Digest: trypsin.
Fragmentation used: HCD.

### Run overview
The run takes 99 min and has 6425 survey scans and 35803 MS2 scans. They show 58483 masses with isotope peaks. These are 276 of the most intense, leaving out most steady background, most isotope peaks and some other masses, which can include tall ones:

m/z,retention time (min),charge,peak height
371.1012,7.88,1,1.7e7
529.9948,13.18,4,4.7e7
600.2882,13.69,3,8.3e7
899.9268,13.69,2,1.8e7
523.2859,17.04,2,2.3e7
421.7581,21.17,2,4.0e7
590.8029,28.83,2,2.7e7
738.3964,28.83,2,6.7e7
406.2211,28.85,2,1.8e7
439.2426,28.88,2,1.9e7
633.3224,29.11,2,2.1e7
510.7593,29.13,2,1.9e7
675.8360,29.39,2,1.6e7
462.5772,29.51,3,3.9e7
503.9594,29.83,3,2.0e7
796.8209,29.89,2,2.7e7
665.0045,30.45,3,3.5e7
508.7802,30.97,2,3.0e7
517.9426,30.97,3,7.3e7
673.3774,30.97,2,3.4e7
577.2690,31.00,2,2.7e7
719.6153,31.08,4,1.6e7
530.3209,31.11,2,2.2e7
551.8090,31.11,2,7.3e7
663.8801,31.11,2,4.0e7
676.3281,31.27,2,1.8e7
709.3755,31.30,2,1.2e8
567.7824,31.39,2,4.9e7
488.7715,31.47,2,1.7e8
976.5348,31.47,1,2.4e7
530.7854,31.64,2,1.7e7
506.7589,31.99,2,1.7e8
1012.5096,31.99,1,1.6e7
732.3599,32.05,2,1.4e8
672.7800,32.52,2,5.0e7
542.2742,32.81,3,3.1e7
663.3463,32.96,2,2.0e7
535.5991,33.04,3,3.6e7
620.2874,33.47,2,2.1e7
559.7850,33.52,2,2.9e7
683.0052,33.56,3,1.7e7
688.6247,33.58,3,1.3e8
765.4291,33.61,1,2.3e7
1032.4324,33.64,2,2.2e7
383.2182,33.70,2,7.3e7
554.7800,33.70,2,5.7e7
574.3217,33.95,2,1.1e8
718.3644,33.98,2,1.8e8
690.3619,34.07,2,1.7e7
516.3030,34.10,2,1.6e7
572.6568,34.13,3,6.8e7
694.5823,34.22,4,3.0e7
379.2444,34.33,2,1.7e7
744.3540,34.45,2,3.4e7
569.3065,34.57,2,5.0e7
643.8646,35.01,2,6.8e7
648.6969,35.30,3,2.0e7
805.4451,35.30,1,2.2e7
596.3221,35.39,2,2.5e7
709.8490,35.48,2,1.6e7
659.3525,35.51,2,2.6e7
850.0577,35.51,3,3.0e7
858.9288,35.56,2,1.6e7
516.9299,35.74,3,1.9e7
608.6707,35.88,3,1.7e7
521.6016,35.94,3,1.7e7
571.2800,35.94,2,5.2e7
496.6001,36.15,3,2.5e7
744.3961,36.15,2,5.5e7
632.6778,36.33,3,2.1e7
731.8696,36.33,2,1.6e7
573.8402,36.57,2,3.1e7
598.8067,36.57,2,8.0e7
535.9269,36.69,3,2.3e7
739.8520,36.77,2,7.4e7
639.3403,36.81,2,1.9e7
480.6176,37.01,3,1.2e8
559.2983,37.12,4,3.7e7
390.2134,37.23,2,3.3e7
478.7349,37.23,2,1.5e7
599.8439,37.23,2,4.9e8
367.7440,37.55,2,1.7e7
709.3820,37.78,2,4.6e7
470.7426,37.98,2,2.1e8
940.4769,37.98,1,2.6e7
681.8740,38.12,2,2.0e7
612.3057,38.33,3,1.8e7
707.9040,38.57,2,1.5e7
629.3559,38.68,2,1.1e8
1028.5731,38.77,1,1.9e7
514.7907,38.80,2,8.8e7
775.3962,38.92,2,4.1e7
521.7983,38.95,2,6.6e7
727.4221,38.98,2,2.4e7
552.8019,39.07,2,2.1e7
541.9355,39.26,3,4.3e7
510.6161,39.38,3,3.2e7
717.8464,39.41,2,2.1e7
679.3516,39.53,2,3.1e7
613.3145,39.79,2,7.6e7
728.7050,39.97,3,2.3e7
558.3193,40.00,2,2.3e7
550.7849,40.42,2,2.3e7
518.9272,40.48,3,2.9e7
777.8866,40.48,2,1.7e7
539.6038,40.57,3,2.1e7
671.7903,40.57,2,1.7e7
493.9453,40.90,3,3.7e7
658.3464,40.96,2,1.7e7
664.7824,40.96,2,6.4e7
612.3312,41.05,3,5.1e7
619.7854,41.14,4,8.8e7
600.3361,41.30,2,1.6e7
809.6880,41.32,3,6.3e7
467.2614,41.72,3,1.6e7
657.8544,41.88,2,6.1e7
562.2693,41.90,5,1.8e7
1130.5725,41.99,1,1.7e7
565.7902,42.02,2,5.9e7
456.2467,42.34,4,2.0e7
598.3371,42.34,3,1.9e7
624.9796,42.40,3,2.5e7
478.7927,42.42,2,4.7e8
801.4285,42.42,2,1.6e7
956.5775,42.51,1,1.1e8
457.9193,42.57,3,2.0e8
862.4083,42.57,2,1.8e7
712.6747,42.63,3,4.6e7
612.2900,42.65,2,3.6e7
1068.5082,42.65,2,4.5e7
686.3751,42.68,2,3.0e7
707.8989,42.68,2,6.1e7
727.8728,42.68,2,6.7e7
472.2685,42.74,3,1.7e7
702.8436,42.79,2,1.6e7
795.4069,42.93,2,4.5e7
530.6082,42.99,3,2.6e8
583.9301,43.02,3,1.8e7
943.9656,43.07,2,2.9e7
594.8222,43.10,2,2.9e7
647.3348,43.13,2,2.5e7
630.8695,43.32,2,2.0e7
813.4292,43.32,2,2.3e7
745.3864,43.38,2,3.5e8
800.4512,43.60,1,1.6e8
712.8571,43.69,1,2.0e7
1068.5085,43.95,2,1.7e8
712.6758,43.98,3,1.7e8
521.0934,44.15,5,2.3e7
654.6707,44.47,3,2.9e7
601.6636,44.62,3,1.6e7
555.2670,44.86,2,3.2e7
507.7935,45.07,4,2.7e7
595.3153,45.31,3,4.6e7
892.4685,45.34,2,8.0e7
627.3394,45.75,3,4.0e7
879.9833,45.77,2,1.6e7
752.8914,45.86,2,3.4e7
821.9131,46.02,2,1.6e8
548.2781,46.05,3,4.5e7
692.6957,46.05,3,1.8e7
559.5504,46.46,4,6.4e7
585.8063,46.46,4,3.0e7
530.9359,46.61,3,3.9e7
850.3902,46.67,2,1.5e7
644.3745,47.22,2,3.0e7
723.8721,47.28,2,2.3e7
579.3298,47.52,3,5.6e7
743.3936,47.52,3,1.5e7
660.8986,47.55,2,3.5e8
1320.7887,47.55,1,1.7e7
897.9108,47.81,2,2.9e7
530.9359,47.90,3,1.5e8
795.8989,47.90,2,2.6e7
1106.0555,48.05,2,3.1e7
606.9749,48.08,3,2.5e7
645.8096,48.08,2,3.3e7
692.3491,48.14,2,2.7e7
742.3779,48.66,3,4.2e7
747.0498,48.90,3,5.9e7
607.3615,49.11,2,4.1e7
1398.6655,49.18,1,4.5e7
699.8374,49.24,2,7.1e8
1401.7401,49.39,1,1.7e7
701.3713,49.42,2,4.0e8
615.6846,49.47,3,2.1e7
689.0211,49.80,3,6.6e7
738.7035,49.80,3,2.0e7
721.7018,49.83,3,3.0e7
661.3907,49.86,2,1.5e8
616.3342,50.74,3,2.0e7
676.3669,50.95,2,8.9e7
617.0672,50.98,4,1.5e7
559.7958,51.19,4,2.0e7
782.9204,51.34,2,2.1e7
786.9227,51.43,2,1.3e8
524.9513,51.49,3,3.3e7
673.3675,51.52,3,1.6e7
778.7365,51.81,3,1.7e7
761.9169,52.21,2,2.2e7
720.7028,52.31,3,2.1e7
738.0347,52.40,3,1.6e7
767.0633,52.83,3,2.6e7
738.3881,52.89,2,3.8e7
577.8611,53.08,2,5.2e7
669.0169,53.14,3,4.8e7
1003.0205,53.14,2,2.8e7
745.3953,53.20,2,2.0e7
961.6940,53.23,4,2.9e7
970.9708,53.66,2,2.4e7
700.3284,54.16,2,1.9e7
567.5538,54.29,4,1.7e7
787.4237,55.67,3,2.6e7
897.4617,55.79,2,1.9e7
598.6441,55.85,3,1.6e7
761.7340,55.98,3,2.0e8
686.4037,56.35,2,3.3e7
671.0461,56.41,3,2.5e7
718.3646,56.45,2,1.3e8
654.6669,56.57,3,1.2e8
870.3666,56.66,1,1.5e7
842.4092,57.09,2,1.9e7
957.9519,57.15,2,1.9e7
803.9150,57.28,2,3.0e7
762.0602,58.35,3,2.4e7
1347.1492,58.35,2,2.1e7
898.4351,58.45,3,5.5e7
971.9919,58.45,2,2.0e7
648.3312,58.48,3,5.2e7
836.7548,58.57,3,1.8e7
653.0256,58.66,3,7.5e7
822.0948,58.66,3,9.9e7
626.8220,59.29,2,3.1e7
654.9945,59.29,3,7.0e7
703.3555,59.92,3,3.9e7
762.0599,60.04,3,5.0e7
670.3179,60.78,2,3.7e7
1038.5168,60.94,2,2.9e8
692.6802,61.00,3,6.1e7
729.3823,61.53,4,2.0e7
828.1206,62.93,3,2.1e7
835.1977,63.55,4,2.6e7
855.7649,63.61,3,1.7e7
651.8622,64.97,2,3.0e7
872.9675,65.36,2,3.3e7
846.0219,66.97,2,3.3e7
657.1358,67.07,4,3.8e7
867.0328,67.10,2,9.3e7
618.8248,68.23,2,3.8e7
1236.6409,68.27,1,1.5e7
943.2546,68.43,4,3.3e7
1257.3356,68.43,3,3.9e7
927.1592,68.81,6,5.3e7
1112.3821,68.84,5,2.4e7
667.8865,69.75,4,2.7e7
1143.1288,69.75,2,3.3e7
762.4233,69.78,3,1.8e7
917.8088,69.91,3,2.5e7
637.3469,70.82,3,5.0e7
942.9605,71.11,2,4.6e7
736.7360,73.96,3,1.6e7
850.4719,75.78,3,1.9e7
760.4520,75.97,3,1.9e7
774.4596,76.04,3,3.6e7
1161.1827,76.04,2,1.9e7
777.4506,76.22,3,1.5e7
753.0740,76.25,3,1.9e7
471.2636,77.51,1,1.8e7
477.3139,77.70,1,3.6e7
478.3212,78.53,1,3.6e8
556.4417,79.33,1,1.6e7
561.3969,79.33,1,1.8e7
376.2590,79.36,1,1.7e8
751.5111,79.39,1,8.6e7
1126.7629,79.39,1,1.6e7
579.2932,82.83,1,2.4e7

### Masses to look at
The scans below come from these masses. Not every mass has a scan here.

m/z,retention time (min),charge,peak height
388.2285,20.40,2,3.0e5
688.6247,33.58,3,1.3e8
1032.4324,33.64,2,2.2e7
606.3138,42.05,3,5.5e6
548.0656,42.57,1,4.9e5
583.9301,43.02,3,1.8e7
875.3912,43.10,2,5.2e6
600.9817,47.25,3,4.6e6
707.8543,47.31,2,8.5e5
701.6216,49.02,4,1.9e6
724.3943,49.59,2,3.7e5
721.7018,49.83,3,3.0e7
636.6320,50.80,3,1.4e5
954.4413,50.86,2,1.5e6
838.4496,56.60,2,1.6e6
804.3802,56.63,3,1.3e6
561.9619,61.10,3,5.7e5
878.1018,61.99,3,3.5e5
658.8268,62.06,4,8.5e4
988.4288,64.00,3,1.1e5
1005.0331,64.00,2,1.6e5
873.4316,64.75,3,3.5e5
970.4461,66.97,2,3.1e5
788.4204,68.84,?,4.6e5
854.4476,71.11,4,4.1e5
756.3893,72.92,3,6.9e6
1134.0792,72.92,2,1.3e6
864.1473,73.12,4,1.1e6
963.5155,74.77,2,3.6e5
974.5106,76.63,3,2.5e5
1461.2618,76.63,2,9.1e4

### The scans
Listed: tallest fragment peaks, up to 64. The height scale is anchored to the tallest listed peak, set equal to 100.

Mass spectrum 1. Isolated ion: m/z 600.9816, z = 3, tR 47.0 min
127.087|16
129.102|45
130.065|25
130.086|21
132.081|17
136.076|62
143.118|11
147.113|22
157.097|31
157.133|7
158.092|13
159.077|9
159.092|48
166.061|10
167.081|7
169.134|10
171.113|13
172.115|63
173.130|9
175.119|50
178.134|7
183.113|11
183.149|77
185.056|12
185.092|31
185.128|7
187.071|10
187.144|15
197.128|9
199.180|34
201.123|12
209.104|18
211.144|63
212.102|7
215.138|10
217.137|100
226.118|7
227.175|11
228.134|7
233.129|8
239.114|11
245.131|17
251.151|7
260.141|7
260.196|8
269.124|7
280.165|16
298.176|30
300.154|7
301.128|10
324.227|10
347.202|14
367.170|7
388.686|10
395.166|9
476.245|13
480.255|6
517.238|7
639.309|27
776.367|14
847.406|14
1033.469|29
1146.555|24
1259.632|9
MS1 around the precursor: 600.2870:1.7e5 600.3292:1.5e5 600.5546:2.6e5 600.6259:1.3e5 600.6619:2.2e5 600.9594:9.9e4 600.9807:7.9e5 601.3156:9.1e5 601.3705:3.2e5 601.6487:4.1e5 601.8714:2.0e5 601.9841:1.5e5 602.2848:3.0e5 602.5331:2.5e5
Fragment matches:
- y1+ +R, 175.119
- y3+ +TA, 347.202
- y4+ +E, 476.245
- y5+ +Y, 639.309
- y6+ +H, 776.367
- y6++, 388.686
- y7+ +A, 847.406
- y9+ +GE, 1033.469
- y9++, 517.238
- y10+ +L, 1146.555
- y11+ +I, 1259.632
- b2+ +ML, 245.131
- y1-NH3+, 158.092
- a2+, 217.137
- int(LSP-H2O), 280.165
- int(LSP), 298.176
- int(LGE), 300.154
- int(PLI), 324.227
- int(GEAH), 395.166
- immonium Y, 136.076
First choice: MLSPLILGEAHYETAR
Reliability: 99%
Alternatives: -

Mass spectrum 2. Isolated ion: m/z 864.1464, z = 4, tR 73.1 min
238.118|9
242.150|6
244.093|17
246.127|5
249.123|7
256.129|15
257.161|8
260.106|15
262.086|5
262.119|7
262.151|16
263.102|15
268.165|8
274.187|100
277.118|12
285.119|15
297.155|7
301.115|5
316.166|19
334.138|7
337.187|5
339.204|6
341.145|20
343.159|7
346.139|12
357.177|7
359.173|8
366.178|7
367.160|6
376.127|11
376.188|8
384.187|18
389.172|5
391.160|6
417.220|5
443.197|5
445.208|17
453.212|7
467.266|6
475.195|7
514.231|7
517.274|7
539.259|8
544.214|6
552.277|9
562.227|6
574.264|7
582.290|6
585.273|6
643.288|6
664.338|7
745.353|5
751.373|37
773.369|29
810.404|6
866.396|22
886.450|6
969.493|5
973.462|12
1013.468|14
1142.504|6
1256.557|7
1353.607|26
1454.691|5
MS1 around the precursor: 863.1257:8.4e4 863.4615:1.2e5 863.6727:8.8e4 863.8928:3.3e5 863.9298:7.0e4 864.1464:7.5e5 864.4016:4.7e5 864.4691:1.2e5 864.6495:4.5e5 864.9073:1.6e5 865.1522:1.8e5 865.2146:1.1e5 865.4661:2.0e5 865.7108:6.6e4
Fragment matches:
- y2+ +VR, 274.187
- y4+ +QD, 517.274
- y5+ +F, 664.338
- y6+ +S, 751.373
- y6++, 376.188
- y7+ +D, 866.396
- y8+ +F, 1013.468
- y9+ +E, 1142.504
- y10+ +N, 1256.557
- y11+ +P, 1353.607
- b5+, 562.227
- y2-NH3+, 257.161
- b3-H2O+, 256.129
- b4-H2O+, 384.187
- b5-H2O+, 544.214
- b6-H2O+, 643.288
- int(NE), 244.093
- int(FT), 249.123
- int(C[Carbamidomethyl]V), 260.106
- int(FD), 263.102
- int(VPA), 268.165
- int(FE), 277.118
- int(PAF), 316.166
- int(AFD), 334.138
- int(PNE), 341.145
- int(QDV), 343.159
- int(C[Carbamidomethyl]VV), 359.173
- int(SQC[Carbamidomethyl]), 376.127
- int(NEF), 391.160
- int(PAFE), 445.208
- int(VSQC[Carbamidomethyl]), 475.195
First choice: SVSQC[Carbamidomethyl]VVPAFESAFDLN[Deamidated]FTPNEFDSFQDVR
Reliability: 70%
Alternatives: SVSQC[Carbamidomethyl]VVPAFESAFDLNFTPNEFDSFQDVR isolated at M+1 (prob. 20%)

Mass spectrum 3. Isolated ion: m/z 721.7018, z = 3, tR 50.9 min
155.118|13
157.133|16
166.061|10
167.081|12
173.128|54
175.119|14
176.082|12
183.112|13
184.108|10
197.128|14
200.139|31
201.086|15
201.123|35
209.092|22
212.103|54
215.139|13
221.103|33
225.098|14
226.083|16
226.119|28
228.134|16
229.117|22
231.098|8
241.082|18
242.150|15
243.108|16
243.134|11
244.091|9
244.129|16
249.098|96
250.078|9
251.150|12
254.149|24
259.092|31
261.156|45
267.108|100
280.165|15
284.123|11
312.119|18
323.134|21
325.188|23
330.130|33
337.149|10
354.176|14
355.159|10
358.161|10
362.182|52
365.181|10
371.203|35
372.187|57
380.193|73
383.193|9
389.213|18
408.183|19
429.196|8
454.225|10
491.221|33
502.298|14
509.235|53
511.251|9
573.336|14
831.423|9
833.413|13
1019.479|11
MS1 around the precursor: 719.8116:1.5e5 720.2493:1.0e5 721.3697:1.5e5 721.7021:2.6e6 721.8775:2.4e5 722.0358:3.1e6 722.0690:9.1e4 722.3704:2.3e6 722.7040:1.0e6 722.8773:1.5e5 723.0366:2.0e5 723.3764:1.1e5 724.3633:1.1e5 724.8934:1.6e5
Fragment matches:
- y2+ +NK, 261.156
- y3+ +Q, 389.213
- y4+ +I, 502.298
- y5+ +A, 573.336
- y7+ +EE, 831.423
- b2+ +EH, 267.108
- b3+ +L, 380.193
- b4+ +E, 509.235
- b7+ +PNL, 833.413
- b9+ +EG, 1019.479
- y2-NH3+, 244.129
- y3-H2O+, 371.203
- y3-NH3+, 372.187
- b2-H2O+, 249.098
- b3-H2O+, 362.182
- b4-H2O+, 491.221
- int(TV-CO), 173.128
- int(TV-H2O), 183.112
- int(PN-CO), 184.108
- int(LT-H2O), 197.128
- int(NL-CO), 200.139
- int(EA), 201.086
- int(TV), 201.123
- int(PN), 212.103
- int(LT), 215.139
- int(NL), 228.134
- int(VE), 229.117
- int(EE-CO), 231.098
- int(EE-H2O), 241.082
- int(IQ), 242.150
- int(QN), 243.108
- int(LE), 243.134
- int(HL), 251.150
- int(EE), 259.092
- int(EEA-H2O), 312.119
- int(PNL), 325.188
- int(EEA), 330.130
- int(VEE), 358.161
- int(VEEA), 429.196
- int(PNLEG), 511.251
First choice: EHLEPNLEGLTVEEAIQNK
Reliability: 99%
Alternatives: -

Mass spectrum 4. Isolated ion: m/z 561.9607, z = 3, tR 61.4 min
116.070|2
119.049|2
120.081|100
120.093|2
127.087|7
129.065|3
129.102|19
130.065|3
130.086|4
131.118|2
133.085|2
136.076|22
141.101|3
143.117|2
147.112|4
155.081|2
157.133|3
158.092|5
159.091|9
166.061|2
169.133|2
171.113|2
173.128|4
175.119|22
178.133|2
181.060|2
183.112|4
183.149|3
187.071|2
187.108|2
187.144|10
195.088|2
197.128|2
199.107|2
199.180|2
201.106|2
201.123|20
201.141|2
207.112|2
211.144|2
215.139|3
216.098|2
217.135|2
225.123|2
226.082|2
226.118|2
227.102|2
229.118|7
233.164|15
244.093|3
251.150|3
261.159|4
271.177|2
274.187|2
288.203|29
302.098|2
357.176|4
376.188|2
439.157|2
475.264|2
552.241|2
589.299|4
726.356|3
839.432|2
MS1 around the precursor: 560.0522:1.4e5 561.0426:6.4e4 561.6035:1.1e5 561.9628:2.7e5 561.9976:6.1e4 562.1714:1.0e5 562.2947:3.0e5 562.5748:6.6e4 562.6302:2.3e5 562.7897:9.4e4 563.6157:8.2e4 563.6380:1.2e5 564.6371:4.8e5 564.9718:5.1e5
Fragment matches:
- y1+ +R, 175.119
- y2+ +L, 288.203
- y5+ +GED, 589.299
- y6+ +H, 726.356
- y7+ +L, 839.432
- b2+ +FL, 261.159
- b3+ +D, 376.188
- y1-NH3+, 158.092
- y2-NH3+, 271.177
- a2+, 233.164
- int(GE), 187.071
- int(HG), 195.088
- int(LD-CO), 201.123
- int(QD-CO), 216.098
- int(LD), 229.118
- int(QD), 244.093
- int(LH), 251.150
- int(GED), 302.098
- int(LQD), 357.176
- int(HGED), 439.157
- immonium F, 120.081
First choice: FLDILQDLHGEDLR
Reliability: 75%
Alternatives: -

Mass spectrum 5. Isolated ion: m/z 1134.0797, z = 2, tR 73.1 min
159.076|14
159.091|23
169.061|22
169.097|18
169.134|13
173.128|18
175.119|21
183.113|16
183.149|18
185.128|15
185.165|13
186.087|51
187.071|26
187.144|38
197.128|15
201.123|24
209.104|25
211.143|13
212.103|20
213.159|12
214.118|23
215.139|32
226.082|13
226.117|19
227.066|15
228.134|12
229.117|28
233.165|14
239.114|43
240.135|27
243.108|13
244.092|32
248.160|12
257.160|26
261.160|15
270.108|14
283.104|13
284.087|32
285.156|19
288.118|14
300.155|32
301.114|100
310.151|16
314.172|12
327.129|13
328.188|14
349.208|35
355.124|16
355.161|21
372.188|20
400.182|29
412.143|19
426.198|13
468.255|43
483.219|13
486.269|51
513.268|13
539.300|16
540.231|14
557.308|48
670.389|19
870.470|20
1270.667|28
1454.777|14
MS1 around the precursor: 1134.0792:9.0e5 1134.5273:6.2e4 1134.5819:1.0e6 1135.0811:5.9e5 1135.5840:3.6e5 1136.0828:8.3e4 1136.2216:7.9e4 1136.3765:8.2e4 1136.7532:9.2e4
Fragment matches:
- y2+ +TK, 248.160
- y3+ +T, 349.208
- y4+ +H, 486.269
- y5+ +A, 557.308
- y6+ +I, 670.389
- y8+ +AE, 870.470
- y12+, 1270.667
- y14+ +AI, 1454.777
- b2+ +GQ, 186.087
- b3+ +D, 301.114
- y4-H2O+, 468.255
- y5-H2O+, 539.300
- b2-NH3+, 169.061
- b3-H2O+, 283.104
- b3-NH3+, 284.087
- b4-NH3+, 355.124
- b5-NH3+, 412.143
- int(GGV), 214.118
- int(DAG), 244.092
- int(GET-H2O), 270.108
- int(AGGV), 285.156
- int(GET), 288.118
- int(LDA), 300.155
- int(AHT), 310.151
- int(IAE), 314.172
- int(VLD), 328.188
First choice: GQDAGGVLDAIGETIAEIAHTTK
Reliability: 90%
Alternatives: -

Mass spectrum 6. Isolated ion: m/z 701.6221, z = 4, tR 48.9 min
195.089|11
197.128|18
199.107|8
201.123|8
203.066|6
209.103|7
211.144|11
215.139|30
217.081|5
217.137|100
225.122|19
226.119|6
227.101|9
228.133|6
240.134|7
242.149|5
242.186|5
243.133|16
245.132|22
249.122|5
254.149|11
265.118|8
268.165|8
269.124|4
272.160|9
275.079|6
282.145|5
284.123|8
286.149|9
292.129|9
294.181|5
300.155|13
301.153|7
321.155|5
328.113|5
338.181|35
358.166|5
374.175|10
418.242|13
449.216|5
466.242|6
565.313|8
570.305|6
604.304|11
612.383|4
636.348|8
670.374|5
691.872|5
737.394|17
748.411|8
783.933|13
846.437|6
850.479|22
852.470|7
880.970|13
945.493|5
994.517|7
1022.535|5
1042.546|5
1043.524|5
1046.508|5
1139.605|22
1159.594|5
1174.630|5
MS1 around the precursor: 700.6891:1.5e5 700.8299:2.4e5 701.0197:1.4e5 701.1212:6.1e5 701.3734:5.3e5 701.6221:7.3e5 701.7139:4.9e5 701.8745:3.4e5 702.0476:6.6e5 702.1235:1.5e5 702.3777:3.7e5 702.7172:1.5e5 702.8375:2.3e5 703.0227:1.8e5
Fragment matches:
- y4+, 418.242
- y6+ +GE, 604.304
- y8+ +LE, 846.437
- y9+ +V, 945.493
- y10+ +P, 1042.546
- y11+ +P, 1139.605
- y11++, 570.305
- y13++ +SR, 691.872
- y14++ +L, 748.411
- y15++ +A, 783.933
- y16++ +H, 852.470
- y17++ +G, 880.970
- y20++ +GPE, 1022.535
- b2+ +MI, 245.132
- b3+ +E, 374.175
- y7-H2O++, 358.166
- a2+, 217.137
- int(GIT-H2O), 254.149
- int(GIT), 272.160
- int(ELG-H2O), 282.145
- int(GPE), 284.123
- int(PPV), 294.181
- int(ELG), 300.155
First choice: MIELGITGPEGHALSRPPVLEGEATAR isolated at M+2
Reliability: 99%
Alternatives: -

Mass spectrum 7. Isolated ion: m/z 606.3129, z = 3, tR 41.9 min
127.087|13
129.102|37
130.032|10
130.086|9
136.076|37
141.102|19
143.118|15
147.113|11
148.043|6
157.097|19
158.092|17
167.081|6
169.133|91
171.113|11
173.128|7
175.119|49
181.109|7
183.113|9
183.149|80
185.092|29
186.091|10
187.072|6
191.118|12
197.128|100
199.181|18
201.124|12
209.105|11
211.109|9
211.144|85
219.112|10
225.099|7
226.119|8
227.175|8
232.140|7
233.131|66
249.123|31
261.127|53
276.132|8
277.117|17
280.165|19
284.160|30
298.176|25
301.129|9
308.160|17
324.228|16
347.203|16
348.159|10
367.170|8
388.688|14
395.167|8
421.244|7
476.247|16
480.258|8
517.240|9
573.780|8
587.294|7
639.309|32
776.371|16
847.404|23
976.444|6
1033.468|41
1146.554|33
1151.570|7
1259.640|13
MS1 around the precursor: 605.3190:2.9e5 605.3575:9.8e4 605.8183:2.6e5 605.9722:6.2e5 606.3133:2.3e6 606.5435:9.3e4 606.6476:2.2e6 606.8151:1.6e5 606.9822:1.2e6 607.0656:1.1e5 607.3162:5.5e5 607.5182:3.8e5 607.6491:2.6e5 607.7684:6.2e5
Compared with scan 1, the neutral mass is about 15.99 Da heavier. Recurring here: that scan's y5+, y6+, y6++, y7+, y9+, y9++, y10+ and y11+. Shifted by that mass: that scan's b2+ to 261.127.
Fragment matches:
- y1+ +R, 175.119
- y3+ +TA, 347.203
- y4+ +E, 476.247
- y5+ +Y, 639.309
- y6+ +H, 776.371
- y6++, 388.688
- y7+ +A, 847.404
- y8+ +E, 976.444
- y9+ +G, 1033.468
- y9++, 517.240
- y10+ +L, 1146.554
- y10++, 573.780
- y11+ +I, 1259.640
- b2+ +M[Oxidation]L, 261.127
- b3+ +S, 348.159
- y1-NH3+, 158.092
- b2-CH4SO+, 197.128
- b3-CH4SO+, 284.160
- a2+, 233.131
- int(LSP-H2O), 280.165
- int(LSP), 298.176
- int(PLI), 324.228
- int(GEAH), 395.167
- immonium Y, 136.076
First choice: M[Oxidation]LSPLILGEAHYETAR
Reliability: 99%
Alternatives: -

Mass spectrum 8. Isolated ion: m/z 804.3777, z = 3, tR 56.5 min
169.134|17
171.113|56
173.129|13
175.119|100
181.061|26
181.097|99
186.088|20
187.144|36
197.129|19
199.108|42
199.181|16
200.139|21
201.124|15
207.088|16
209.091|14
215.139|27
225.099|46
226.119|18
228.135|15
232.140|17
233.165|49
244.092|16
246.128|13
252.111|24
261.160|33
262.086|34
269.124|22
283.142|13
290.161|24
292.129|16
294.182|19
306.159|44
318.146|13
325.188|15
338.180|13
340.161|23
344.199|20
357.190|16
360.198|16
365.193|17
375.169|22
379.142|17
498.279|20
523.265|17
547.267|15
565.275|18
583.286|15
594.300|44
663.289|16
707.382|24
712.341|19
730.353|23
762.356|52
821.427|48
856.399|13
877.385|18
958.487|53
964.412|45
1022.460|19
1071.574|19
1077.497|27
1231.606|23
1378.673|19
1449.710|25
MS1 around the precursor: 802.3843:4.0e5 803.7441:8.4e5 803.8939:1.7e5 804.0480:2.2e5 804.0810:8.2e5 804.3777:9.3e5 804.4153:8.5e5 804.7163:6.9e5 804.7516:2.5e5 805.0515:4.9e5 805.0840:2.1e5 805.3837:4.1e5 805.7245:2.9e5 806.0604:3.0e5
Fragment matches:
- y1+ +R, 175.119
- y2+ +M, 306.159
- y5+ +NNE, 663.289
- y6+ +V, 762.356
- y7+ +D, 877.385
- y8+ +S, 964.412
- y9+ +I, 1077.497
- b2+ +HS, 225.099
- b3+ +L, 338.180
- b6+ +GST, 583.286
- b7+ +F, 730.353
- b9+ +YE, 1022.460
- b2-H2O+, 207.088
- b6-H2O+, 565.275
- b6-H2O++, 283.142
- b7-H2O+, 712.341
First choice: HSLGSTFYEPTIISDVNNEMR isolated at M+1
Reliability: 90%
Alternatives: -

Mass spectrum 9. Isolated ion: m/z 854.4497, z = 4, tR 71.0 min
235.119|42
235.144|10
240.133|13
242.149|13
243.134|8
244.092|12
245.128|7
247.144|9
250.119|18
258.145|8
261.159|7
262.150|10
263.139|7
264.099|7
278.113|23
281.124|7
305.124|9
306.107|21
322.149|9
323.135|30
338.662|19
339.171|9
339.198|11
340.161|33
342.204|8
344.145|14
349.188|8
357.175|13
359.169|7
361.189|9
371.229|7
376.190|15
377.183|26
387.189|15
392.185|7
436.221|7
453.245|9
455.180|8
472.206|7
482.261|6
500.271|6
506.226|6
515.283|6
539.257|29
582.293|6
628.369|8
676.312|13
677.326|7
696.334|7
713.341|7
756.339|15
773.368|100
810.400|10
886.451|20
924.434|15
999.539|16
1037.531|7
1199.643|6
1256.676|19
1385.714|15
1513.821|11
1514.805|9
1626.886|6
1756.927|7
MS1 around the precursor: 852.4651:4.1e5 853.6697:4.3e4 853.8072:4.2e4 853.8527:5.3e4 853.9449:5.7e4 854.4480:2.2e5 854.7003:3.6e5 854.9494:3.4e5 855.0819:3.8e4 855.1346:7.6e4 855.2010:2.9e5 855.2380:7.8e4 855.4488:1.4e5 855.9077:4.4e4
Fragment matches:
- y2+ +SR, 262.150
- y3+ +N, 376.190
- y4+ +Y, 539.257
- y5+ +H, 676.312
- y5++, 338.662
- y6+ +P, 773.368
- y6++, 387.189
- y7+ +L, 886.451
- y8+ +L, 999.539
- y8++, 500.271
- y10+ +SL, 1199.643
- y11+ +G, 1256.676
- y12+ +E, 1385.714
- y13+ +K, 1513.821
- y14+ +I, 1626.886
- b3+ +NPQ, 340.161
- b4+ +L, 453.245
- b6+ +QD, 696.334
- b8+ +LD, 924.434
- b9+ +I, 1037.531
- y2-NH3+, 245.128
- y3-NH3+, 359.169
- y6-NH3+, 756.339
- b3-H2O+, 322.149
- b3-NH3+, 323.135
- b4-NH3+, 436.221
- int(PH), 235.119
- int(YV-CO), 235.144
- int(KE-H2O), 240.133
- int(QL), 242.149
- int(EI), 243.134
- int(QD), 244.092
- int(FV), 247.144
- int(NY-CO), 250.119
- int(KE), 258.145
- int(IF), 261.159
- int(YV), 263.139
- int(NY), 278.113
- int(LDI), 342.204
- int(DLD), 344.145
- int(LQD), 357.175
- int(FVN), 361.189
- int(EIK), 371.229
- int(VNY), 377.183
- int(QDLD), 472.206
- int(NYVE), 506.226
First choice: NPQLQDLDIFVNYVEIKEGSLLLPHYNSR
Reliability: 99%
Alternatives: -

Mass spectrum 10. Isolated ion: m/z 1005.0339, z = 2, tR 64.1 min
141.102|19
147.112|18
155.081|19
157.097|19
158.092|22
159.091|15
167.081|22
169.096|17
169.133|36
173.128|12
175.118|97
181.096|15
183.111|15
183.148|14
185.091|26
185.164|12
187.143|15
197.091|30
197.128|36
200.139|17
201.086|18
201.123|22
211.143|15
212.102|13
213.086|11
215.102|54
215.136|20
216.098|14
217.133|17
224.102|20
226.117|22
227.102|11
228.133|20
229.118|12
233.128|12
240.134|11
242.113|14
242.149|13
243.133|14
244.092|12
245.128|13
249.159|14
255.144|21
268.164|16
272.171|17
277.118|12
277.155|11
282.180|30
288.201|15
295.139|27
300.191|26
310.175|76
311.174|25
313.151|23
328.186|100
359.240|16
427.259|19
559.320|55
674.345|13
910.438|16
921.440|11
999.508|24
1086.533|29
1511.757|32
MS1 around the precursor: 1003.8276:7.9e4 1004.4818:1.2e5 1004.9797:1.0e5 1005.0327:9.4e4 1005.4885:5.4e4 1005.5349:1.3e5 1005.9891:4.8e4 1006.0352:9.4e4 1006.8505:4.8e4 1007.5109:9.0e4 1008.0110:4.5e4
Fragment matches:
- y1+ +R, 175.118
- y2+ +L, 288.201
- y3+ +A, 359.240
- y5+ +AE, 559.320
- y6+ +D, 674.345
- y9+ +PVE, 999.508
- y10+ +S, 1086.533
- y14+, 1511.757
- b2+ +[Acetyl]-AT, 215.102
- b3+ +I, 328.186
- b4+ +V, 427.259
- y1-NH3+, 158.092
- b2-H2O+, 197.091
- b3-H2O+, 310.175
- a3+, 300.191
- int(AP-CO), 141.102
- int(PS-CO), 157.097
- int(PS-H2O), 167.081
- int(AP), 169.096
- int(PV-CO), 169.133
- int(IS-CO), 173.128
- int(IS-H2O), 183.111
- int(PS), 185.091
- int(TI-CO), 187.143
- int(PV), 197.128
- int(AE), 201.086
- int(IS), 201.123
- int(TI), 215.136
- int(SQ), 216.098
- int(VE), 229.118
- int(QI), 242.149
- int(VAP), 268.164
- int(PSQ-H2O), 295.139
- int(PSQ), 313.151
First choice: [Acetyl]-ATIVAPSQISPVEDAEALR
Reliability: 99%
Alternatives: -

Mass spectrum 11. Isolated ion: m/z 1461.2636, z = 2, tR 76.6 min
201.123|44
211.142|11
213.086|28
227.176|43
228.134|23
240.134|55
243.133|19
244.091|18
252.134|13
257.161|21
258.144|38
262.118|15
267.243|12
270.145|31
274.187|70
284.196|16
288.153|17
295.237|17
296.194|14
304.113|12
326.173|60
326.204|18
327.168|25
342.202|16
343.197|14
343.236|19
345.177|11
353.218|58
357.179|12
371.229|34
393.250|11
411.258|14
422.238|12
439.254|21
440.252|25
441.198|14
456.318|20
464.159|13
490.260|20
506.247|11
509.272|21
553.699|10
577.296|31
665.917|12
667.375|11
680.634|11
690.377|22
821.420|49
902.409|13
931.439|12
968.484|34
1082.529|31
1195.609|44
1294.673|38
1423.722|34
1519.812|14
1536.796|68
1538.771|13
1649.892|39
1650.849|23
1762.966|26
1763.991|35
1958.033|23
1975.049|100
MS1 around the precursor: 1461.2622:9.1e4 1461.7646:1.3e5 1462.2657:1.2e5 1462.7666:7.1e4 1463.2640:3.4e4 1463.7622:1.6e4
Fragment matches:
- y2+ +VR, 274.187
- y4+ +SE, 490.260
- y5+ +S, 577.296
- y6+ +L, 690.377
- y7+ +M, 821.420
- y8+ +F, 968.484
- y9+ +N, 1082.529
- y10+ +L, 1195.609
- y11+ +V, 1294.673
- y12+ +E, 1423.722
- y13+ +L, 1536.796
- y14+ +I, 1649.892
- y15+ +L, 1762.966
- y17+ +PD, 1975.049
- b2+ +IL, 227.176
- b3+ +G, 284.196
- b4+ +S, 371.229
- y2-NH3+, 257.161
- y17-NH3+, 1958.033
- b4-H2O+, 353.218
- a4+, 343.236
- int(SL), 201.123
- int(DP), 213.086
- int(LN), 228.134
- int(LGS-H2O), 240.134
- int(LE), 243.133
- int(LGS), 258.144
- int(NF), 262.118
- int(SLS-H2O), 270.145
- int(SLS), 288.153
- int(SSE), 304.113
- int(PDL), 326.173
- int(DLI), 342.202
- int(GSLS), 345.177
- int(PDLI), 439.254
- int(DPDL), 441.198
First choice: ILGSLSSSSDPDLILEVLNFMLSSEVR
Reliability: 99%
Alternatives: -

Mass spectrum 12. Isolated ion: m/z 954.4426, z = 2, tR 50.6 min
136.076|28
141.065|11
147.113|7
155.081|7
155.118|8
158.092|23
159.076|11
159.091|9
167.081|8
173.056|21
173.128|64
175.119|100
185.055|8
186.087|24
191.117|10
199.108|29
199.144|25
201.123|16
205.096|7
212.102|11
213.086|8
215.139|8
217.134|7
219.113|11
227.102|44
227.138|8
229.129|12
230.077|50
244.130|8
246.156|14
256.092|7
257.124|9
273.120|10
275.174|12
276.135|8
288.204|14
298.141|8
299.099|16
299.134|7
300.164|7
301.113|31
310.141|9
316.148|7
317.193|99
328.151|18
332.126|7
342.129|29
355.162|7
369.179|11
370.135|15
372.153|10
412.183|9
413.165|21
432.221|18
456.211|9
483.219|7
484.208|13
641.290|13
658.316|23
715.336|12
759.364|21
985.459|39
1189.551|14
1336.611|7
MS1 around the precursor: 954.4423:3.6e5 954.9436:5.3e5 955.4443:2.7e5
Fragment matches:
- y1+ +R, 175.119
- y2+ +A, 246.156
- y3+ +A, 317.193
- y4+ +D, 432.221
- y6+ +PE, 658.316
- y7+ +T, 759.364
- y9+ +PE, 985.459
- y11+ +GF, 1189.551
- y12+ +F, 1336.611
- b2+ +SI, 201.123
- b3+ +D, 316.148
- y1-NH3+, 158.092
- y2-NH3+, 229.129
- y3-NH3+, 300.164
- y6-NH3+, 641.290
- b3-H2O+, 298.141
- b4-H2O+, 355.162
- b5-H2O+, 412.183
- b6-H2O+, 483.219
- a2+, 173.128
- int(DG), 173.056
- int(GGA), 186.087
- int(AF-CO), 191.117
- int(TP), 199.108
- int(FG), 205.096
- int(AF), 219.113
- int(PE), 227.102
- int(DGG), 230.077
- int(GGAA), 257.124
- int(AFG), 276.135
- int(DGGA), 301.113
- int(PET-H2O), 310.141
- int(PET), 328.151
- int(PED), 342.129
- int(PEDA), 413.165
First choice: SIDGGAAFGFPETPEDAAR
Reliability: 99%
Alternatives: -

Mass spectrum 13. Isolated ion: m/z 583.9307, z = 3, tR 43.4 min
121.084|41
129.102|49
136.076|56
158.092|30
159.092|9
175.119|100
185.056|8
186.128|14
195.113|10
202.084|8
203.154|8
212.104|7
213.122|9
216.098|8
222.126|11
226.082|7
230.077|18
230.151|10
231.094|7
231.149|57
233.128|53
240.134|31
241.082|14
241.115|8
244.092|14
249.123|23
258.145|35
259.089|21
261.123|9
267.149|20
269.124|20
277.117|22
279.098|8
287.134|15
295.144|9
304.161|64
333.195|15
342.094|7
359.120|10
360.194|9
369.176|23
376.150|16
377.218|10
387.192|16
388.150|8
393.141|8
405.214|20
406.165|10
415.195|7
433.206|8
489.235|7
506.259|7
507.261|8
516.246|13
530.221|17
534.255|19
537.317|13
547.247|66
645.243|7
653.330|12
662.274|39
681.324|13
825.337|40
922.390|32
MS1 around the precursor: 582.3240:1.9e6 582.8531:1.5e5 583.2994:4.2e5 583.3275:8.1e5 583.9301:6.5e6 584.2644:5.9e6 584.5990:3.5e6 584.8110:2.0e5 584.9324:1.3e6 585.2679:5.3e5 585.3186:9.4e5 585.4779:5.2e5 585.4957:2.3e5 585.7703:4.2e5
Fragment matches:
- y1+ +R, 175.119
- y2+ +E, 304.161
- y3+ +E, 433.206
- y4+ +N, 547.247
- y5+ +D, 662.274
- y6+ +Y, 825.337
- y7+ +P, 922.390
- b2+ +KE, 258.145
- b4+ +EF, 534.255
- b5+ +F, 681.324
- y1-NH3+, 158.092
- y2-NH3+, 287.134
- y3-H2O+, 415.195
- y4-NH3+, 530.221
- y5-NH3+, 645.243
- b2-H2O+, 240.134
- b2-NH3+, 241.115
- b3-H2O+, 369.176
- b4-H2O+, 516.246
- a2+, 230.151
- a4+, 506.259
- a5+, 653.330
- int(DN-CO), 202.084
- int(NE-CO), 216.098
- int(NE-H2O), 226.082
- int(DN), 230.077
- int(PY-CO), 233.128
- int(NE), 244.092
- int(EF-CO), 249.123
- int(PY), 261.123
- int(FF-CO), 267.149
- int(EF), 277.117
- int(YD), 279.098
- int(FF), 295.144
- int(DNE), 359.120
- int(PYD), 376.150
- int(YDN), 393.141
- immonium Y, 136.076
First choice: KEEFFFPYDNEER
Reliability: 99%
Alternatives: -

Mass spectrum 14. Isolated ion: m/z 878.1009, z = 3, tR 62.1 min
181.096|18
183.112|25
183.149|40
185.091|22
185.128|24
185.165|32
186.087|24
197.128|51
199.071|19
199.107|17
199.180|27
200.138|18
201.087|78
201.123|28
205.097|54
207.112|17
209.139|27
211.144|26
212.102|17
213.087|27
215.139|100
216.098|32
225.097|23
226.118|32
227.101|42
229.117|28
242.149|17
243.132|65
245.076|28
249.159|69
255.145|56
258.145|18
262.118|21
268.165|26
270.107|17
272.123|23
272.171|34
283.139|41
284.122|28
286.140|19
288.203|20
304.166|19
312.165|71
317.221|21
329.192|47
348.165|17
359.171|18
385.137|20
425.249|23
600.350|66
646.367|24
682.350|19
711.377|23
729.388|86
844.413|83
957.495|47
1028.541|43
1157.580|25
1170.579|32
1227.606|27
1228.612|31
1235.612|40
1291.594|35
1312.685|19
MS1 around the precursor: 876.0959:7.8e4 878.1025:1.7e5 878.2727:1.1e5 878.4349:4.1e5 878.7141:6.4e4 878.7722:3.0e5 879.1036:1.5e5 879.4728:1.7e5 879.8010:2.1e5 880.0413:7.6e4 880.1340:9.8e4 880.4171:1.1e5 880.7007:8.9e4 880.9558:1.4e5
Fragment matches:
- y2+ +PR, 272.171
- y3+ +G, 329.192
- y6+ +GTI, 600.350
- y7+ +E, 729.388
- y8+ +D, 844.413
- y9+ +I, 957.495
- y10+ +A, 1028.541
- y11+ +E, 1157.580
- y12+ +A, 1228.612
- b11+, 1291.594
- y2-NH3+, 255.145
- y3-NH3+, 312.165
- y4-NH3+, 425.249
- y7-H2O+, 711.377
- b10-CH4SO+, 1170.579
- a2+, 249.159
- int(GLA), 242.149
- int(IGP), 268.165
- int(AEA), 272.123
- int(DGL), 286.140
First choice: LYM[Oxidation]EARPLEDGLAEAIDEGTIGPR
Reliability: 90%
Alternatives: -

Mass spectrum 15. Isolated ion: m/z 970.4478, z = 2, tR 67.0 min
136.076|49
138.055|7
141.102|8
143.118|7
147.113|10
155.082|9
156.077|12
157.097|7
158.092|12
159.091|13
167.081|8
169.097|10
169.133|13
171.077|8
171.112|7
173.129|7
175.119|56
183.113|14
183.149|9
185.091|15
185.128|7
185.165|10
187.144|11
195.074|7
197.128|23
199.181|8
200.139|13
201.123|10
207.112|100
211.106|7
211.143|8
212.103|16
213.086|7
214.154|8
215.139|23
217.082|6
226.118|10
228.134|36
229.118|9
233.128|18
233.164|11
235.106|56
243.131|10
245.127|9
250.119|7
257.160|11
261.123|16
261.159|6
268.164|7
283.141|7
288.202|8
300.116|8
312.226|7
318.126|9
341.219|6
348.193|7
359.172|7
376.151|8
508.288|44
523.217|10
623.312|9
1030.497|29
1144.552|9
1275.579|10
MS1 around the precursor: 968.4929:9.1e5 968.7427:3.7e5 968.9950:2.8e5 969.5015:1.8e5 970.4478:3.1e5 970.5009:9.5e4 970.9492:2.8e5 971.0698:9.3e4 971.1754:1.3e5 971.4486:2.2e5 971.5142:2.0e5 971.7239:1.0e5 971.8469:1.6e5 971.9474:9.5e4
Fragment matches:
- y1+ +R, 175.119
- y4+ +SFV, 508.288
- y5+ +D, 623.312
- y8+ +PYF, 1030.497
- y9+ +N, 1144.552
- y10+ +M, 1275.579
- b2+ +SF, 235.106
- b3+ +I, 348.193
- y1-NH3+, 158.092
- y2-NH3+, 257.160
- a2+, 207.112
- int(IT-CO), 187.144
- int(IT-H2O), 197.128
- int(NP), 212.103
- int(IT), 215.139
- int(TD), 217.082
- int(PY-CO), 233.128
- int(FI-CO), 233.164
- int(PY), 261.123
- int(FI), 261.159
- int(PYFD), 523.217
- immonium Y, 136.076
First choice: SFITTDMNPYFDSFVR
Reliability: 99%
Alternatives: -

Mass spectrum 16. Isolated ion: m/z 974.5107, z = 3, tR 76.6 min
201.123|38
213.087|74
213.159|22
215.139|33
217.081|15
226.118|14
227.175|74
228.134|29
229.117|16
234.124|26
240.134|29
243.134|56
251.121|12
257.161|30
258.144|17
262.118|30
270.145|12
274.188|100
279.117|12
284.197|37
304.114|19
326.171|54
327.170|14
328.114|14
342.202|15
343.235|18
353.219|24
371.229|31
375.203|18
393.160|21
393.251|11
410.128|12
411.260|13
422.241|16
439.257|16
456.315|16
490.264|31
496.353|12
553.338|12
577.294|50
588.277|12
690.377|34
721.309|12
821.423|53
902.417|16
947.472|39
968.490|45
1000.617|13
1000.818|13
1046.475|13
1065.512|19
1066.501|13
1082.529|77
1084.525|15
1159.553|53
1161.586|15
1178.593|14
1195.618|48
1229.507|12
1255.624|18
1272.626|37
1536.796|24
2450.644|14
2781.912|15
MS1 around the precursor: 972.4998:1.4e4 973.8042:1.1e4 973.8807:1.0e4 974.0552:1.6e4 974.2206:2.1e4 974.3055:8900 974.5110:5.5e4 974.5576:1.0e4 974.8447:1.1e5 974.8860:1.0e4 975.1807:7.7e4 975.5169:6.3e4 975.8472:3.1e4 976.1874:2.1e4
Same neutral mass as scan 11, in a different charge state and at about the same time. Shared peaks include that scan's y4+, y5+, y6+, y7+, y8+, y9+, y10+ and y13+.
Fragment matches:
- y2+ +VR, 274.188
- y4+ +SE, 490.264
- y5+ +S, 577.294
- y6+ +L, 690.377
- y7+ +M, 821.423
- y8+ +F, 968.490
- y9+ +N, 1082.529
- y10+ +L, 1195.618
- y13+ +LEV, 1536.796
- b2+ +IL, 227.175
- b3+ +G, 284.197
- b4+ +S, 371.229
- b10+, 947.472
- b12+ +PD, 1159.553
- b13+ +L, 1272.626
- y2-NH3+, 257.161
- y9-NH3+, 1065.512
- y10-NH3+, 1178.593
- b4-H2O+, 353.219
- b6-H2O+, 553.338
- a4+, 343.235
- int(SL), 201.123
- int(DP), 213.087
- int(VL), 213.159
- int(LE-CO), 215.139
- int(SE), 217.081
- int(LN), 228.134
- int(DL), 229.117
- int(NF-CO), 234.124
- int(LGS-H2O), 240.134
- int(LE), 243.134
- int(FM-CO), 251.121
- int(LGS), 258.144
- int(NF), 262.118
- int(FM), 279.117
- int(SSE), 304.114
- int(PDL), 326.171
- int(DPD), 328.114
- int(DLI), 342.202
- int(LNF), 375.203
- int(NFM), 393.160
- int(PDLI), 439.257
First choice: ILGSLSSSSDPDLILEVLNFMLSSEVR
Reliability: 99%
Alternatives: -

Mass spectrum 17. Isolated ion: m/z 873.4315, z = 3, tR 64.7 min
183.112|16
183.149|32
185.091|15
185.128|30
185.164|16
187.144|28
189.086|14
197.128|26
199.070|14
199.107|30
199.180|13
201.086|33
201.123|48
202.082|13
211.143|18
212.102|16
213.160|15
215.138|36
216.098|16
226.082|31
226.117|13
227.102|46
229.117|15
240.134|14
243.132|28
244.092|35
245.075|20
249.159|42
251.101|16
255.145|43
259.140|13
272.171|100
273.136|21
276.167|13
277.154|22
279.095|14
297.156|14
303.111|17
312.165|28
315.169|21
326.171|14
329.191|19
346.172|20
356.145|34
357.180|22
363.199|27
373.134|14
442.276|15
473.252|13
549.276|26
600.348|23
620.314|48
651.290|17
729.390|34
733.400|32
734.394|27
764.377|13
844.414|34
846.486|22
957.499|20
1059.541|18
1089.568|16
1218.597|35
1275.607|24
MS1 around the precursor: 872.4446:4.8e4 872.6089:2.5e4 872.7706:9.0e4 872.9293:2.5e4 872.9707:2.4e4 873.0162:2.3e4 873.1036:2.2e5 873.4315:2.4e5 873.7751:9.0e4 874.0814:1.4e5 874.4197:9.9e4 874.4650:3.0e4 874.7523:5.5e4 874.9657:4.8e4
Fragment matches:
- y2+ +PR, 272.171
- y3+ +G, 329.191
- y4+ +I, 442.276
- y6+ +GT, 600.348
- y7+ +E, 729.390
- y8+ +D, 844.414
- y9+ +I, 957.499
- b2+ +LY, 277.154
- b6+, 764.377
- b11+, 1275.607
- y2-NH3+, 255.145
- y3-NH3+, 312.165
- b2-H2O+, 259.140
- a2+, 249.159
First choice: LYMEARPLEDGLAEAIDEGTIGPR isolated at M+2
Reliability: 90%
Alternatives: -

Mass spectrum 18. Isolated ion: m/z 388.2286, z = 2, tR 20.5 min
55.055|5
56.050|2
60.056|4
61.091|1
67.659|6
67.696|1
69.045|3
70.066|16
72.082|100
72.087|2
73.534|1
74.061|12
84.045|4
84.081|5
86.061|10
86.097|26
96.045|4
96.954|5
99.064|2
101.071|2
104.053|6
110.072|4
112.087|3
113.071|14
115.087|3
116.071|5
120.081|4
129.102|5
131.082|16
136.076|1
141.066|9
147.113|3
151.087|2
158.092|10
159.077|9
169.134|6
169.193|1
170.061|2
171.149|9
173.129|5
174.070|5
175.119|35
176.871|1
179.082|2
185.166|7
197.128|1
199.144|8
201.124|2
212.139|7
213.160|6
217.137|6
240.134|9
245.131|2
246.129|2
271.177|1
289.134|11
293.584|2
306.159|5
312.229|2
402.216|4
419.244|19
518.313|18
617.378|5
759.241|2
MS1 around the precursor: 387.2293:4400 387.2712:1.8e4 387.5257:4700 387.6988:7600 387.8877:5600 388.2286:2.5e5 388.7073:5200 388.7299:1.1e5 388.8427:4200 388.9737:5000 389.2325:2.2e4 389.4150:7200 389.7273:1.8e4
Fragment matches: none made
First choice: no reliable match

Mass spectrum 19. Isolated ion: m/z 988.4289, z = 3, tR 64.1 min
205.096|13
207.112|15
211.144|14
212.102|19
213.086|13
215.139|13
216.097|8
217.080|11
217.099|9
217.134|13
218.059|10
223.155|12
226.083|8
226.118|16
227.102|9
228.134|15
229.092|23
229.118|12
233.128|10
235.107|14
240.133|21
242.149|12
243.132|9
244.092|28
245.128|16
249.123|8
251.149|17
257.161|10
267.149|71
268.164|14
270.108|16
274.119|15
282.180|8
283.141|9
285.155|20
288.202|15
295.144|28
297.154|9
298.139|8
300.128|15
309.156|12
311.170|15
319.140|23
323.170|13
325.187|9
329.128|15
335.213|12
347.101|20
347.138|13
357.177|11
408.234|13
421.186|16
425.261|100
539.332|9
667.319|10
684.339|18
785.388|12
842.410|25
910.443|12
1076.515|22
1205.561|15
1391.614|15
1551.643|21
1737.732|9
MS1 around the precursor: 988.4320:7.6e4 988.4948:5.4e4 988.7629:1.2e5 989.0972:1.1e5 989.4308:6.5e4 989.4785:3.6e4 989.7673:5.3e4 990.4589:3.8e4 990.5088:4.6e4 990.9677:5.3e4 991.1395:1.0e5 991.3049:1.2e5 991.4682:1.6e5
Fragment matches:
- y2+ +IR, 288.202
- y3+ +H, 425.261
- y6+ +GSD, 684.339
- y7+ +T, 785.388
- y8+ +G, 842.410
- y10+ +SF, 1076.515
- y11+ +E, 1205.561
- y13+ +GE, 1391.614
- y14+ +C[Carbamidomethyl], 1551.643
- y16+ +SV, 1737.732
- b2+ +FF, 295.144
- y3-NH3+, 408.234
- y6-NH3+, 667.319
- a2+, 267.149
- int(GTG), 216.097
- int(AGL), 242.149
- int(DAG), 244.092
- int(GNL), 285.155
- int(FGN), 319.140
- int(C[Carbamidomethyl]SV-H2O), 329.128
- int(C[Carbamidomethyl]GE), 347.101
- int(C[Carbamidomethyl]SV), 347.138
- int(DAGL), 357.177
First choice: FFGNLMDAGLC[Carbamidomethyl]SVC[Carbamidomethyl]GEESFGTGSDHIR
Reliability: 90%
Alternatives: -

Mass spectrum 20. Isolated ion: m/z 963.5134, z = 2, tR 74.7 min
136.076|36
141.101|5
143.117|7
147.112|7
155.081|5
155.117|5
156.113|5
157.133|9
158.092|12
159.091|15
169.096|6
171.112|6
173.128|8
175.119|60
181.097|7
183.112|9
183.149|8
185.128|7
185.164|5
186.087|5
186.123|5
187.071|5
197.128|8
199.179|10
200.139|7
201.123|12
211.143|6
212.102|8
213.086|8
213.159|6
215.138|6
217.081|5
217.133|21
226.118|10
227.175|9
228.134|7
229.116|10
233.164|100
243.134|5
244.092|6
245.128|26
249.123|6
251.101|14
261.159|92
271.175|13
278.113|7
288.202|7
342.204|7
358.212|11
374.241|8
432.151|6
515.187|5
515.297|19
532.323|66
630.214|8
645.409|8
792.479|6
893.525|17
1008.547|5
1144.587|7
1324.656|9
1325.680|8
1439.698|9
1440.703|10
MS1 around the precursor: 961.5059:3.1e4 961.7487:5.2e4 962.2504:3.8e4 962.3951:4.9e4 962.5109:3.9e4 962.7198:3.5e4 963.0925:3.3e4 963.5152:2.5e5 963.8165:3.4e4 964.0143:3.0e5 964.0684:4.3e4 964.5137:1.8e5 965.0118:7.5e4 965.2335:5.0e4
Fragment matches:
- y1+ +R, 175.119
- y2+ +L, 288.202
- y4+ +PF, 532.323
- y5+ +I, 645.409
- y6+ +F, 792.479
- y7+ +T, 893.525
- y8+ +D, 1008.547
- y10+ +YH[Oxidation], 1324.656
- y11+ +D, 1439.698
- b2+ +LF, 261.159
- b3+ +I, 374.241
- y1-NH3+, 158.092
- y2-NH3+, 271.175
- y4-NH3+, 515.297
- y9-NH3+, 1144.587
- a2+, 233.164
- int(IP-CO), 183.149
- int(IL-CO), 199.179
- int(LD-CO), 201.123
- int(IP), 211.143
- int(DT), 217.081
- int(PF-CO), 217.133
- int(IL), 227.175
- int(LD), 229.116
- int(PF), 245.128
- int(TF), 249.123
- int(ILD), 342.204
- int(FIP), 358.212
- int(DYH[Oxidation]), 432.151
- immonium Y, 136.076
- y11+ 13C, 1440.703
First choice: LFILDYH[Oxidation]DTFIPFLR
Reliability: 75%
Alternatives: -

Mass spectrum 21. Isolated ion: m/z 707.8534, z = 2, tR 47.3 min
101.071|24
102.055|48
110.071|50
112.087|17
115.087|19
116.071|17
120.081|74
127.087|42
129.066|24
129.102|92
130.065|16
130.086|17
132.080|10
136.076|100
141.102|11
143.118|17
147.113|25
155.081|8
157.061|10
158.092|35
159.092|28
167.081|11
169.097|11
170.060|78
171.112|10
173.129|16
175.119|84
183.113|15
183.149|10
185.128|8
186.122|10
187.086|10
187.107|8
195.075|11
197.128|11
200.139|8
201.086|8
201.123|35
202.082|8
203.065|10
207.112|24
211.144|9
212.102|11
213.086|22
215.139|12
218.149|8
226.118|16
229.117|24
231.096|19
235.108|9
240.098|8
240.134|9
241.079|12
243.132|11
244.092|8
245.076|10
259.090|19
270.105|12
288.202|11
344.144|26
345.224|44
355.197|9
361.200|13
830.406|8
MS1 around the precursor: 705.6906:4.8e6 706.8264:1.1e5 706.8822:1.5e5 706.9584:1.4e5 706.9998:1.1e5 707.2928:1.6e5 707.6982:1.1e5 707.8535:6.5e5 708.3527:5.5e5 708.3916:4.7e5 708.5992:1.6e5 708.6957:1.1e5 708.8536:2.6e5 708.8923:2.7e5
Fragment matches:
- y1+ +R, 175.119
- y2+ +I, 288.202
- y3+ +G, 345.224
- y7+, 830.406
- b2+ +ID, 229.117
- b3+ +D, 344.144
- y1-NH3+, 158.092
- a2+, 201.123
- int(PDG), 270.105
- immonium Q, 101.071
- immonium R-NH3, 112.087
- immonium W, 159.092
First choice: IDDLQWSPDGIR
Reliability: 50%
Alternatives: IDDLQWSPDGLR (prob. 50%)

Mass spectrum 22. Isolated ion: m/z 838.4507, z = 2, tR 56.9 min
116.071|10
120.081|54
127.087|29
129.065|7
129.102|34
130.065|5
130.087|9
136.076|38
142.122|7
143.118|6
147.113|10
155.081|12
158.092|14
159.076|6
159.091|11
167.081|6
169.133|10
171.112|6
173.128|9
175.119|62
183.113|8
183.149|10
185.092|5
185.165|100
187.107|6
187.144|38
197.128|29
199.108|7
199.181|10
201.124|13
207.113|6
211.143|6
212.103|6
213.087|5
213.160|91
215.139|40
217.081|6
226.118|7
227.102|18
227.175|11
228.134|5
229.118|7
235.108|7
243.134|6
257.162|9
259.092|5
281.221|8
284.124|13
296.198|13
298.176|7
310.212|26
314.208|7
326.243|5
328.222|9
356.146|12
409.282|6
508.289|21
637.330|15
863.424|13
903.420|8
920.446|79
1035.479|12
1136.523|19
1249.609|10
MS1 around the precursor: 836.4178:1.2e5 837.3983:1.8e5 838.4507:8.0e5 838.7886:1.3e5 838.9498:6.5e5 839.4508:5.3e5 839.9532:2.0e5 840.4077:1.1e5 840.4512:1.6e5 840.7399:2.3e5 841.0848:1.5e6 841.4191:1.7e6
Fragment matches:
- y1+ +R, 175.119
- y4+ +SFV, 508.289
- y5+ +E, 637.330
- y7+ +PE, 863.424
- y8+ +G, 920.446
- y9+ +D, 1035.479
- y10+ +T, 1136.523
- y11+ +L, 1249.609
- b2+ +VL, 213.160
- b3+ +L, 326.243
- y1-NH3+, 158.092
- y2-NH3+, 257.162
- y8-NH3+, 903.420
- b4-H2O+, 409.282
- a2+, 185.165
- int(GP-CO), 127.087
- int(GP), 155.081
- int(LT-CO), 187.144
- int(LT-H2O), 197.128
- int(PE-CO), 199.108
- int(LL-CO), 199.181
- int(SF-CO), 207.113
- int(LT), 215.139
- int(TD), 217.081
- int(PE), 227.102
- int(LL), 227.175
- int(SF), 235.108
- int(EE), 259.092
- int(GPE), 284.124
- int(LLT-H2O), 310.212
- int(LLT), 328.222
- int(PEE), 356.146
- immonium F, 120.081
First choice: VLLTLTDGPEESFVR
Reliability: 99%
Alternatives: -

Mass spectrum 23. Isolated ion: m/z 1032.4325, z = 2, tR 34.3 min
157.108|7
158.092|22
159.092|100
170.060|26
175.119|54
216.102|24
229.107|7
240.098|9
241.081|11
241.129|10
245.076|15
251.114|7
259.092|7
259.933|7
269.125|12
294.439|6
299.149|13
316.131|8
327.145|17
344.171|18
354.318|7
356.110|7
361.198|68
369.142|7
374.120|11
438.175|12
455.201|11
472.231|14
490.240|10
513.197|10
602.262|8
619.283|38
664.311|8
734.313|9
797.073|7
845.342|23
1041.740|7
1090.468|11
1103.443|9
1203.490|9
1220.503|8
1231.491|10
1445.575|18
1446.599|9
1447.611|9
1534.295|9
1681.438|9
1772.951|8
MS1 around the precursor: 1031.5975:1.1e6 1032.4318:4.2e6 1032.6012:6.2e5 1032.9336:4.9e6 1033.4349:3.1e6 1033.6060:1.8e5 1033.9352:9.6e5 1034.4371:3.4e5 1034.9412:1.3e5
Fragment matches:
- y1+ +R, 175.119
- y2+ +W, 361.198
- y3+ +E, 490.240
- y4+ +E, 619.283
- y5+ +D, 734.313
- y8+ +EQV, 1090.468
- b2+ +WE, 316.131
- b3+ +R, 472.231
- b6+ +EED, 845.342
- b8+ +EE, 1103.443
- b9+ +Q, 1231.491
- b11+ +VD, 1445.575
- y1-H2O+, 157.108
- y1-NH3+, 158.092
- y2-NH3+, 344.171
- y4-NH3+, 602.262
- b3-NH3+, 455.201
- a9+, 1203.490
- int(EE-H2O), 241.081
- int(ED), 245.076
- int(EE), 259.092
- int(EED-H2O), 356.110
- int(EED), 374.120
- immonium W, 159.092
First choice: WEREEDEEQVDEEWR
Reliability: 99%
Alternatives: -

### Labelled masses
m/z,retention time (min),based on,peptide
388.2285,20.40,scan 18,no label
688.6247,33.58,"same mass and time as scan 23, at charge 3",WEREEDEEQVDEEWR
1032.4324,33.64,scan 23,WEREEDEEQVDEEWR
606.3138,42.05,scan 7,M[Oxidation]LSPLILGEAHYETAR
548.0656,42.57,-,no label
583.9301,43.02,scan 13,KEEFFFPYDNEER
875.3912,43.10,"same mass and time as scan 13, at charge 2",KEEFFFPYDNEER
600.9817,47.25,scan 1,MLSPLILGEAHYETAR
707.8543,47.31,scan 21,IDDLQWSPDGIR (I or L uncertain)
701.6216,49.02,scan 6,MIELGITGPEGHALSRPPVLEGEATAR isolated at M+2
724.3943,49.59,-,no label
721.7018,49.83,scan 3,EHLEPNLEGLTVEEAIQNK
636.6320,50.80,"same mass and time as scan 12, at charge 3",SIDGGAAFGFPETPEDAAR
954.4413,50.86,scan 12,SIDGGAAFGFPETPEDAAR
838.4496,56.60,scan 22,VLLTLTDGPEESFVR
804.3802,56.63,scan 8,HSLGSTFYEPTIISDVNNEMR isolated at M+1
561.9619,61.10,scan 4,FLDILQDLHGEDLR (uncertain)
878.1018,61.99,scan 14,LYM[Oxidation]EARPLEDGLAEAIDEGTIGPR
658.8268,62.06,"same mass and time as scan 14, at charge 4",LYM[Oxidation]EARPLEDGLAEAIDEGTIGPR
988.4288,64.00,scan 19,FFGNLMDAGLC[Carbamidomethyl]SVC[Carbamidomethyl]GEESFGTGSDHIR
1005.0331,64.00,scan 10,[Acetyl]-ATIVAPSQISPVEDAEALR
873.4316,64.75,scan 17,LYMEARPLEDGLAEAIDEGTIGPR isolated at M+2
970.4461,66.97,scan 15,SFITTDMNPYFDSFVR
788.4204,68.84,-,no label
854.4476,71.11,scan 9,NPQLQDLDIFVNYVEIKEGSLLLPHYNSR
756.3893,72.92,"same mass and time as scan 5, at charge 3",GQDAGGVLDAIGETIAEIAHTTK
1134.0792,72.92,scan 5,GQDAGGVLDAIGETIAEIAHTTK
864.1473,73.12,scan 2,SVSQC[Carbamidomethyl]VVPAFESAFDLN[Deamidated]FTPNEFDSFQDVR (uncertain)
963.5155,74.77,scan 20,LFILDYH[Oxidation]DTFIPFLR (uncertain)
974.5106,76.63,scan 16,ILGSLSSSSDPDLILEVLNFMLSSEVR
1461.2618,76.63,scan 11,ILGSLSSSSDPDLILEVLNFMLSSEVR